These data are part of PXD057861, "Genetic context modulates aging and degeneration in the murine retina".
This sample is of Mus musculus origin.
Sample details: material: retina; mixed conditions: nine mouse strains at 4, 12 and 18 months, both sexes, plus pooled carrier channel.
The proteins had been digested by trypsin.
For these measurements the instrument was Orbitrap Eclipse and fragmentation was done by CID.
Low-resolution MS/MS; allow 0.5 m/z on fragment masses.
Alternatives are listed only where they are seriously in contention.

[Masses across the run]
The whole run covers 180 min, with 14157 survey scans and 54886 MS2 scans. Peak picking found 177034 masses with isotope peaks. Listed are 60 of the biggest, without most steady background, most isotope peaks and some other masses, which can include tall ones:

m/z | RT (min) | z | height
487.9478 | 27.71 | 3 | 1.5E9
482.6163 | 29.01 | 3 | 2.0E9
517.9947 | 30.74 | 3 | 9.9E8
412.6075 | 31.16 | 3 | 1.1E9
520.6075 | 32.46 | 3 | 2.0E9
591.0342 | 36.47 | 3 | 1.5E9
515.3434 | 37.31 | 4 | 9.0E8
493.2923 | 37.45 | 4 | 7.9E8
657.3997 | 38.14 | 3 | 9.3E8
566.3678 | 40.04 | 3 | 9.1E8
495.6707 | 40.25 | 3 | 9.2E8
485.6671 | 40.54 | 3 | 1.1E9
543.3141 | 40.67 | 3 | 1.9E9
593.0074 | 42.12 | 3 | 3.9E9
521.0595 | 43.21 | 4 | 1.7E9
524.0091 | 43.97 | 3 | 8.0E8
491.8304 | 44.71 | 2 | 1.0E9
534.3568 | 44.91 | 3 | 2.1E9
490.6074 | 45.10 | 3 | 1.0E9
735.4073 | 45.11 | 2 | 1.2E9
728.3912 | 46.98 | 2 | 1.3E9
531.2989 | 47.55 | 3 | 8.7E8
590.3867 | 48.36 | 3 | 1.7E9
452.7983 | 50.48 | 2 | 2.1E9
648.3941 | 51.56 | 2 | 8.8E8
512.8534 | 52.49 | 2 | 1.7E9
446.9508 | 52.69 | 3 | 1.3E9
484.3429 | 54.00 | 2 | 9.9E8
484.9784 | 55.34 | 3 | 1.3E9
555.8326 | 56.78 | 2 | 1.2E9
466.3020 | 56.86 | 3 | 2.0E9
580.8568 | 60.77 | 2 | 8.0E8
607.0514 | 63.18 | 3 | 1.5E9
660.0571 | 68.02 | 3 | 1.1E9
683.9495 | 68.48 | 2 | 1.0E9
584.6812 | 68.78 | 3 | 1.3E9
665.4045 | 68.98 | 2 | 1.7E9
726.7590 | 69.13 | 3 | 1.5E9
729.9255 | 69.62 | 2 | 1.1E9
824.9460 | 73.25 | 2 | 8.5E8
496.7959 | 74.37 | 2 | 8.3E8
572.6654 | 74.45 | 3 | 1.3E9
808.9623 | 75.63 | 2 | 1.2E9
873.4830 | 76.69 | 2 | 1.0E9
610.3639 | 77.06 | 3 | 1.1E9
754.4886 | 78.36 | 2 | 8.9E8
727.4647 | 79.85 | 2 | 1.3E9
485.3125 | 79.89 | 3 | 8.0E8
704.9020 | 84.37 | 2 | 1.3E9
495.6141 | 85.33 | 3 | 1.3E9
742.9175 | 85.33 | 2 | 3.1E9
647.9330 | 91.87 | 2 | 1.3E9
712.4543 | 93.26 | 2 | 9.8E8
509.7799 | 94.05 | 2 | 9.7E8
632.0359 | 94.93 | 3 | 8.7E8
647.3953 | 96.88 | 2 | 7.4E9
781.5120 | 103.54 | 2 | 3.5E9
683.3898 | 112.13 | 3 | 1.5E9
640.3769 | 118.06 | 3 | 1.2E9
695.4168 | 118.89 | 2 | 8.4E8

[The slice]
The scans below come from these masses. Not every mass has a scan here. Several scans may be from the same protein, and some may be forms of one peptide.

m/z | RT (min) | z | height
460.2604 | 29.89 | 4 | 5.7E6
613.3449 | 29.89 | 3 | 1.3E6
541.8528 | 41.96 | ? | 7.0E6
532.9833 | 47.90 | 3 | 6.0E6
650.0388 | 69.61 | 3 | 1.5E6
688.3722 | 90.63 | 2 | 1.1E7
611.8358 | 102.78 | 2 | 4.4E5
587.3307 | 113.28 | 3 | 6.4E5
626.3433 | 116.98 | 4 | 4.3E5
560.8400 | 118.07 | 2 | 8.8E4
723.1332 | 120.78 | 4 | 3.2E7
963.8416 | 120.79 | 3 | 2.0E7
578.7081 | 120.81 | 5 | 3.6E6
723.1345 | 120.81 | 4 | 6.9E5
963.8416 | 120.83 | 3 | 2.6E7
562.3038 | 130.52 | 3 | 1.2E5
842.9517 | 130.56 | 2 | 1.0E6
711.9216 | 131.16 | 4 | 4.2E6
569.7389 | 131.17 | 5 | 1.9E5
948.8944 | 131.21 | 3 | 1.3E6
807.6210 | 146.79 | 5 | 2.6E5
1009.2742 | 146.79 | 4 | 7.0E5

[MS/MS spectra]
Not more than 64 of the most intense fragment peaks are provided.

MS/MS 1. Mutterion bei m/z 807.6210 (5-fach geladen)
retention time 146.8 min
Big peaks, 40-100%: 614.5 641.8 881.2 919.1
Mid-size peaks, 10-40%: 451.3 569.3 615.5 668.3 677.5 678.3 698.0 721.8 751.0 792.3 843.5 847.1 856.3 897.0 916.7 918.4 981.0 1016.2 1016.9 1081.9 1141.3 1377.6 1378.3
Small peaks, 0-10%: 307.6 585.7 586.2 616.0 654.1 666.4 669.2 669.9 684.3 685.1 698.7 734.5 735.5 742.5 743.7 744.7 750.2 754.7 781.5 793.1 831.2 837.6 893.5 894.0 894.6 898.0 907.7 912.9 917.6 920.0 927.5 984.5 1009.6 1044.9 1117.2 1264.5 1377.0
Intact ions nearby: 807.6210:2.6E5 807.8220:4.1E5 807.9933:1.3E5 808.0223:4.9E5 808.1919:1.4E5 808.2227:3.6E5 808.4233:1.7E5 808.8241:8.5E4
Candidates, best first:
  [+304.2071]-GFDPSSPVLHELTFQAMSYDLLPIENDVYK[+304.2071] (90%)
Protein: Syntaxin-binding protein 1 (Stxbp1, O08599)
Peak annotations:
mz,ion
641.8,y8++
614.5,y2+
916.7,b14++
451.3,y1+
981.0,b15++
1016.2,b16++
615.5,y2+ isotope
698.0,y9++
1081.9,b17++
1377.6,b22++
792.3,b12++
754.7,y10++
893.5,y12++

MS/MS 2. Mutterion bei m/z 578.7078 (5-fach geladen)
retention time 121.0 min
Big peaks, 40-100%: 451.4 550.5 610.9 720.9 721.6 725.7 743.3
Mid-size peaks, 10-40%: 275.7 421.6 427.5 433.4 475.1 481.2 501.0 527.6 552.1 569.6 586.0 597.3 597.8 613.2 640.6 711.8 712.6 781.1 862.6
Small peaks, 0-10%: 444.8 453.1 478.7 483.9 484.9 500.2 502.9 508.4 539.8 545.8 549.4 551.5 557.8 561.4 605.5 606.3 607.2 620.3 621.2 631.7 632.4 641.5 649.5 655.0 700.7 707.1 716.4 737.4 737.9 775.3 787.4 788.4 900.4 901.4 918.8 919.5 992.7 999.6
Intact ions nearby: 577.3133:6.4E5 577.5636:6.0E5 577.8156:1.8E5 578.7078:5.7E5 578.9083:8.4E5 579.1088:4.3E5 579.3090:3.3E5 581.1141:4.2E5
Candidates, best first:
  [+304.2071]-AAHVFFTDSC[+57.0215]PDALFNELVK[+304.2071] (90%)
Protein: Syntaxin-binding protein 1 (Stxbp1, O08599)
Peak annotations:
mz,ion
451.4,y1+
725.7,y10++
550.5,y2+
720.9,b10++
711.8,b10-H2O++
527.6,y6++
597.3,b8++
862.6,b13++
275.7,y2++
433.4,y1-H2O+
992.7,b15++
551.5,y2+ isotope
539.8,b7++

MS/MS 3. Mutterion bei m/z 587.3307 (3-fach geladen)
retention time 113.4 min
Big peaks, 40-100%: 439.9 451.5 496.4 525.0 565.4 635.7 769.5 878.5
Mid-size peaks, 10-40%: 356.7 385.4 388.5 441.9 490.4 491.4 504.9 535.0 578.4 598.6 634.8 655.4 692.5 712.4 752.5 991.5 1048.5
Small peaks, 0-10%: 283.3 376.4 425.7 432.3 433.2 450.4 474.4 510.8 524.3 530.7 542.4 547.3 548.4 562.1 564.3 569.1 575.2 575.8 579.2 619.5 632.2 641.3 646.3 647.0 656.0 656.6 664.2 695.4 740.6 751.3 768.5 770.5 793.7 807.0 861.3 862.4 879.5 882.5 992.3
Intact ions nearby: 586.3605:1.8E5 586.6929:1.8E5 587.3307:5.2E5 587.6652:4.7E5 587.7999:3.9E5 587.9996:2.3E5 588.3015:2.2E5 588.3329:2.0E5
Candidates, best first:
  [+304.2071]-SGWGWLGFNK[+304.2071] (99%)
Protein: Superoxide dismutase [Mn], mitochondrial (Sod2, P09671)
Peak annotations:
mz,ion
496.4,b6++
565.4,y2+
525.0,b7++
769.5,y4+
451.5,y1+
878.5,b5+
439.9,b5++
598.6,b8++
991.5,b6+
712.4,y3+
441.9,y5++
1048.5,b7+
385.4,y4++
752.5,y4-NH3+
356.7,y3++
655.4,b9++
535.0,y6++
692.5,b4+
548.4,y2-NH3+
992.3,b6+ isotope
770.5,y4+ isotope
879.5,b5+ isotope
882.5,y5+

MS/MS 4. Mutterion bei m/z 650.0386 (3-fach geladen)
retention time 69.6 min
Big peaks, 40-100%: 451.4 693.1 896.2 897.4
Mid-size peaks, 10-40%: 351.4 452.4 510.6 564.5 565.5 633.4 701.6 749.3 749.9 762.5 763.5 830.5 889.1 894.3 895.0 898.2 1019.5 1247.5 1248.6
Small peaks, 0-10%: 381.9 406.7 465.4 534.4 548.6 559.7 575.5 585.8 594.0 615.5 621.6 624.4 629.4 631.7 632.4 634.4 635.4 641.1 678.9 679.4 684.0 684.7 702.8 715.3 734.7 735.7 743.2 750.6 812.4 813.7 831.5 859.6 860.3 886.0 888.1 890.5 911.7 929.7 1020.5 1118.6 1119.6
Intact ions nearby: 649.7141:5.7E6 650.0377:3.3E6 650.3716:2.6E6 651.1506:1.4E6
Candidates, best first:
  [+304.2071]-TQVEQEVEHLK[+304.2071] (99%)
Protein: Optineurin (Optn, Q8K3K8)
Peak annotations:
mz,ion
451.4,y1+
693.1,b9++
564.5,y2+
749.9,b10++
701.6,y3+
351.4,y3++
510.6,b6++
762.5,b4+
1247.5,b8+
633.4,b3+
1019.5,b6+
565.5,y2+ isotope
830.5,y4+
763.5,b4+ isotope
452.4,y1+ isotope
534.4,b2+
1020.5,b6+ isotope
831.5,y4+ isotope
1118.6,b7+
465.4,y5++
702.8,y3+ isotope
381.9,b4++
890.5,b5+
1119.6,b7+ isotope
634.4,b3+ isotope
929.7,y5+
594.0,y7++
624.4,b8++

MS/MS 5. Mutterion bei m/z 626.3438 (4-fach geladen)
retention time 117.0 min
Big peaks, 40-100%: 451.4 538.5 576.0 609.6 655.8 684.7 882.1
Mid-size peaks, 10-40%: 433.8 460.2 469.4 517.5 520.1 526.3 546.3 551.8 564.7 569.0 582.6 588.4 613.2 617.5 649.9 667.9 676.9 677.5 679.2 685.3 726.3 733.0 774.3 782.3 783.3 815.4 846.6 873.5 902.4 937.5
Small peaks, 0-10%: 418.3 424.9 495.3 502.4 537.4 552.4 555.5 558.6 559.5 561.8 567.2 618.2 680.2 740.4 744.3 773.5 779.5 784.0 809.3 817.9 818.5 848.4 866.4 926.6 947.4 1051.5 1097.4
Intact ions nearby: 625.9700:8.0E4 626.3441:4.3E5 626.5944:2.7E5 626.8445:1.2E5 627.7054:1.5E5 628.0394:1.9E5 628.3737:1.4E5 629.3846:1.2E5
Candidates, best first:
  [+304.2071]-IVFDSANVDQAVAGAMASK[+304.2071] (99%)
Protein: Succinate-semialdehyde dehydrogenase, mitochondrial (Aldh5a1, Q8BWF0)
Peak annotations:
mz,ion
576.0,b8++
451.4,y1+
538.5,y2+
882.1,b15++
609.6,y3+
846.6,b14++
676.9,y11++
517.5,b2+
733.0,b11++
520.1,y8++
937.5,b6+
866.4,b5+
779.5,b4+
773.5,b12-H2O++
740.4,y4+
555.5,y9++
418.3,b1+
1051.5,b7+

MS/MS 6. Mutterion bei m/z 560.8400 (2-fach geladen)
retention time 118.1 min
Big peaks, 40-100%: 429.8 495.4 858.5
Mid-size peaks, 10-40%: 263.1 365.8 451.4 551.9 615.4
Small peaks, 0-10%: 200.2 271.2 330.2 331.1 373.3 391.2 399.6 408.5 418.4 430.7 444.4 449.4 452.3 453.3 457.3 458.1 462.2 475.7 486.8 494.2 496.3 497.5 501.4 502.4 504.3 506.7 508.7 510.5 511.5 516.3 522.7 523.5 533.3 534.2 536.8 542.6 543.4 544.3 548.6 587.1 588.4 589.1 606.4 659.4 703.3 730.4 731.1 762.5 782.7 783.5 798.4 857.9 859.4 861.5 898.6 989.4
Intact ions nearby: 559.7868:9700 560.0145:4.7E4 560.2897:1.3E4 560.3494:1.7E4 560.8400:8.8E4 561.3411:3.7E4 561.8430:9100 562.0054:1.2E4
Candidates, best first:
  [+304.2071]-IGIAAQML (99%)
Protein: Short/branched chain specific acyl-CoA dehydrogenase, mitochondrial (Acadsb, Q9DBL1)
Peak annotations:
mz,ion
858.5,b6+
551.9,p-H2O++
263.1,y2+
588.4,b3+
659.4,b4+
730.4,b5+
533.3,y5+
462.2,y4+
418.4,b1+
391.2,y3+
859.4,b6+ isotope
989.4,b7+
534.2,y5+ isotope

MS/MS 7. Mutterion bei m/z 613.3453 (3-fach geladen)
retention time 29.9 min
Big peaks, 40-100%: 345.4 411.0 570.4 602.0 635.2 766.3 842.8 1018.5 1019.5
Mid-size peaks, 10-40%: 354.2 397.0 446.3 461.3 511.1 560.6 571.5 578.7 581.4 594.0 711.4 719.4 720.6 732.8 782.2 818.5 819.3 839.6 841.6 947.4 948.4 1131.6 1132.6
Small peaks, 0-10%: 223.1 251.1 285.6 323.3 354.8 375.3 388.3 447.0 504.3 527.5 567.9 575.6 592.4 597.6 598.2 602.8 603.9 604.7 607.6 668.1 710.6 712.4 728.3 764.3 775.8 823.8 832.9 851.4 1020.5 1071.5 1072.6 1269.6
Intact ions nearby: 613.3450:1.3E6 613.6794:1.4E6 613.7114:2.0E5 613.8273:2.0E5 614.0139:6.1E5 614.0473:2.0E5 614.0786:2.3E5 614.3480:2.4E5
Candidates, best first:
  HK[+304.2071]HIAEVSQEVTR (99%)
Protein: Syntaxin-binding protein 1 (Stxbp1, O08599)
Peak annotations:
mz,ion
1018.5,y9+
635.2,y11++
1019.5,y9+ isotope
411.0,b4++
570.4,b2+
560.6,b7++
1131.6,y10+
511.1,b6++
719.4,y6+
947.4,y8+
732.8,b10++
818.5,y7+
446.3,b5++
1132.6,y10+ isotope
354.2,b3++
571.5,b2+ isotope
948.4,y8+ isotope
782.2,b11++
720.6,y6+ isotope
504.3,y4+
603.9,b8++
375.3,y3+
668.1,b9++

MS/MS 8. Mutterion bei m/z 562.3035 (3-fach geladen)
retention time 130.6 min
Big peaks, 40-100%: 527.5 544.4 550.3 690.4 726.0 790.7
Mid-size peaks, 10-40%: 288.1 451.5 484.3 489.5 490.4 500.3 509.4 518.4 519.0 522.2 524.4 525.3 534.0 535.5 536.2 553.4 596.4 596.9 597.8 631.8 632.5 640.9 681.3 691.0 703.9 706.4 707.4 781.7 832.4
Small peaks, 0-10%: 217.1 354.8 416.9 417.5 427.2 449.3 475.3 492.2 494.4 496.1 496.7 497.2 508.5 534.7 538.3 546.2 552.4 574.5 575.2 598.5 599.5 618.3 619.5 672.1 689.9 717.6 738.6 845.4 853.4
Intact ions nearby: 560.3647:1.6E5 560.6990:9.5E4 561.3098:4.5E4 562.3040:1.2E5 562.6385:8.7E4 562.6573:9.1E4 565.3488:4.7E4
Candidates, best first:
  [+304.2071]-IGVEEFSTLVAES (90%)
Protein: Parvalbumin alpha (Pvalb, P32848)
Peak annotations:
mz,ion
790.7,b12++
690.4,b10++
726.0,b11++
832.4,b5+
490.4,b6++
706.4,y7+
534.0,b7++
518.4,y5+
640.9,b9++
781.7,b12-H2O++
500.3,y5-H2O+
707.4,y7+ isotope
475.3,b2+
217.1,y2-H2O+
574.5,b3+
619.5,y6+
853.4,y8+

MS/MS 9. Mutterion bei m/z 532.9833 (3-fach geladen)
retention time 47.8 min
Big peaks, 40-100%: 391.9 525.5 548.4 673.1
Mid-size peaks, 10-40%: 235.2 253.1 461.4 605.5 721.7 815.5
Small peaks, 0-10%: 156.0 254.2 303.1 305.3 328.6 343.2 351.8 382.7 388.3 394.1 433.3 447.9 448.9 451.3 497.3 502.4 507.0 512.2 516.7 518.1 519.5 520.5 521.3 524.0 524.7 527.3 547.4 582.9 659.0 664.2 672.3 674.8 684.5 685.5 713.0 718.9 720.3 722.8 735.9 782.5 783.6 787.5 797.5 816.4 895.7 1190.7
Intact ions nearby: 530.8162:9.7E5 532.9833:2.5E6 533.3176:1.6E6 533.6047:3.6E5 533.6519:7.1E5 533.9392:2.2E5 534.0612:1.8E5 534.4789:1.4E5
Candidates, best first:
  [+304.2071]-QDGPLPK[+304.2071]PH (99%)
Protein: Vesicle-associated membrane protein-associated protein A (Vapa, Q9WV55)
Peak annotations:
mz,ion
673.1,b7++
525.5,y7++
548.4,b2+
391.9,y4++
721.7,b8++
815.5,b5+
253.1,y2+
235.2,y2-H2O+
605.5,b3+
782.5,y4+
797.5,b5-H2O+
816.4,b5+ isotope
527.3,p-H2O+++
664.2,b7-H2O++
351.8,b4++
520.5,a2+
433.3,b1+
895.7,y5+
783.6,y4+ isotope

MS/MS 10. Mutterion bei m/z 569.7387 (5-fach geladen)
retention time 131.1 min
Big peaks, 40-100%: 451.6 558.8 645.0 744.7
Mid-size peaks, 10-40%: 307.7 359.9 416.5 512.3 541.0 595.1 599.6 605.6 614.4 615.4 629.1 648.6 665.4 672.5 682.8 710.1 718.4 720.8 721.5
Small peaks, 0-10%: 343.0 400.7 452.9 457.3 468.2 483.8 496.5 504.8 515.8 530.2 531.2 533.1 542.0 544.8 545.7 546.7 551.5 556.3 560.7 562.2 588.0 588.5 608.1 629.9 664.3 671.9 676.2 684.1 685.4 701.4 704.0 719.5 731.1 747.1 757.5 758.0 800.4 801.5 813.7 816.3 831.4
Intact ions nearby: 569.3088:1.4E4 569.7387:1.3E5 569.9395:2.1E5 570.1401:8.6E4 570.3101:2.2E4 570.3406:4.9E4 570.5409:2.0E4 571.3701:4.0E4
Candidates, best first:
  [+304.2071]-DNALLAQLIQDK[+304.2071]LDAYK[+304.2071] (99%)
Protein: Syntaxin-binding protein 1 (Stxbp1, O08599)
Peak annotations:
mz,ion
451.6,y1+
605.6,b3+
614.4,y2+
710.1,y13+++
718.4,b4+
648.6,y11+++
629.1,b9++
672.5,y12+++
615.4,y2+ isotope
685.4,y3+
800.4,y4+
719.5,b4+ isotope
801.5,y4+ isotope

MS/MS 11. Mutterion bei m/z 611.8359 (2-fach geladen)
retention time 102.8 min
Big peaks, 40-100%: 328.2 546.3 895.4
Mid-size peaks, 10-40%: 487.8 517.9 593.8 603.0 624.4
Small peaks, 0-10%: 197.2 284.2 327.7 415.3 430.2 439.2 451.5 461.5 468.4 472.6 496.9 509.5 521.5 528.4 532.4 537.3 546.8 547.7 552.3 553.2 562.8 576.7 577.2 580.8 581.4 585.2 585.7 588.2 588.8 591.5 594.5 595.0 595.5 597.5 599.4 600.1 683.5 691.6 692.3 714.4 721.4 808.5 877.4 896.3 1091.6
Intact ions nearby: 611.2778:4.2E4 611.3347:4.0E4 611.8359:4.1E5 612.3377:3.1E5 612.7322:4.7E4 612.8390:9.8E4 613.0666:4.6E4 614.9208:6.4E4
Candidates, best first:
  [+304.2071]-GFDPSSPVL (99%)
Protein: Syntaxin-binding protein 1 (Stxbp1, O08599)
Peak annotations:
mz,ion
895.4,b6+
328.2,y3+
603.0,p-H2O++
624.4,b3+
808.5,b5+
877.4,b6-H2O+
599.4,y6+
415.3,y4+
509.5,b2+
896.3,b6+ isotope
1091.6,b8+
581.4,y6-H2O+
714.4,y7+
721.4,b4+

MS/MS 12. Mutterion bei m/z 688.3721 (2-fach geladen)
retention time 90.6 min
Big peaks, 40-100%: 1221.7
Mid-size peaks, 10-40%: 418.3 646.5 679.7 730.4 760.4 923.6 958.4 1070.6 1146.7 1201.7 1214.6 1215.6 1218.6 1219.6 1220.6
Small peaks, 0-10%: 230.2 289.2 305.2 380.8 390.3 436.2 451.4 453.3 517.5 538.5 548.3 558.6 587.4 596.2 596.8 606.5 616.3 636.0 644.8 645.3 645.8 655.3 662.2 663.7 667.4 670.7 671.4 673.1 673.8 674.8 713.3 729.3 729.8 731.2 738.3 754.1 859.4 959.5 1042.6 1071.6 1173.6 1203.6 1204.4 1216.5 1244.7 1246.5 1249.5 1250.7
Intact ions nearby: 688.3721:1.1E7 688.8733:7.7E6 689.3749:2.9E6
Candidates, best first:
  [+304.2071]-IVENYFMR (99%)
Protein: Transcription intermediary factor 1-beta (Trim28, Q62318)
Peak annotations:
mz,ion
958.4,y7+
730.4,y5+
923.6,b5+
418.3,b1+
646.5,b3+
760.4,b4+
1070.6,b6+
1201.7,b7+
679.7,p-H2O++
859.4,y6+
517.5,b2+
390.3,a1+
436.2,y3-NH3+
1042.6,a6+
1071.6,b6+ isotope
289.2,y2-NH3+
616.3,y4+
959.5,y7+ isotope
731.2,y5+ isotope

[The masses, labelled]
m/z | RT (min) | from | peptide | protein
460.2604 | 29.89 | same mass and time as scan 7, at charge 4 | HK[+304.2071]HIAEVSQEVTR | Stxbp1
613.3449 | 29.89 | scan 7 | HK[+304.2071]HIAEVSQEVTR | Stxbp1
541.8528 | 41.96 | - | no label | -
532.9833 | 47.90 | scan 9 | [+304.2071]-QDGPLPK[+304.2071]PH | Vapa
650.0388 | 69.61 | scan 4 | [+304.2071]-TQVEQEVEHLK[+304.2071] | Optn
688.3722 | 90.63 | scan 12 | [+304.2071]-IVENYFMR | Trim28
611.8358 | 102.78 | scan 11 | [+304.2071]-GFDPSSPVL | Stxbp1
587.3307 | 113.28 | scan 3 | [+304.2071]-SGWGWLGFNK[+304.2071] | Sod2
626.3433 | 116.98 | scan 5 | [+304.2071]-IVFDSANVDQAVAGAMASK[+304.2071] | Aldh5a1
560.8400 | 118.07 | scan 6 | [+304.2071]-IGIAAQML | Acadsb
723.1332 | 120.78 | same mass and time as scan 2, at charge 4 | [+304.2071]-AAHVFFTDSC[+57.0215]PDALFNELVK[+304.2071] | Stxbp1
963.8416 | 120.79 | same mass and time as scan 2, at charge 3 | [+304.2071]-AAHVFFTDSC[+57.0215]PDALFNELVK[+304.2071] | Stxbp1
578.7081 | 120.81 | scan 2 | [+304.2071]-AAHVFFTDSC[+57.0215]PDALFNELVK[+304.2071] | Stxbp1
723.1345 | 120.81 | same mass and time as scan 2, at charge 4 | [+304.2071]-AAHVFFTDSC[+57.0215]PDALFNELVK[+304.2071] | Stxbp1
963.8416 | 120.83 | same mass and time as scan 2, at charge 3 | [+304.2071]-AAHVFFTDSC[+57.0215]PDALFNELVK[+304.2071] | Stxbp1
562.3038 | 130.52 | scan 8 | [+304.2071]-IGVEEFSTLVAES | Pvalb
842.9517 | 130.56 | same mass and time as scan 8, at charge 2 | [+304.2071]-IGVEEFSTLVAES | Pvalb
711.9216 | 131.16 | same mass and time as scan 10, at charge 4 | [+304.2071]-DNALLAQLIQDK[+304.2071]LDAYK[+304.2071] | Stxbp1
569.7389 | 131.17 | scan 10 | [+304.2071]-DNALLAQLIQDK[+304.2071]LDAYK[+304.2071] | Stxbp1
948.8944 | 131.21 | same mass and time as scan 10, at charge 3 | [+304.2071]-DNALLAQLIQDK[+304.2071]LDAYK[+304.2071] | Stxbp1
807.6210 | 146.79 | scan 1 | [+304.2071]-GFDPSSPVLHELTFQAMSYDLLPIENDVYK[+304.2071] | Stxbp1
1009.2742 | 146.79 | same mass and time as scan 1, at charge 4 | [+304.2071]-GFDPSSPVLHELTFQAMSYDLLPIENDVYK[+304.2071] | Stxbp1

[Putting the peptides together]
- Scans 1, 2, 7, 10 and 11: 5 peptides of Syntaxin-binding protein 1 (Stxbp1, O08599). These scans cover residues 101-120, 197-213, 236-265 and 293-305 of its 594 residues.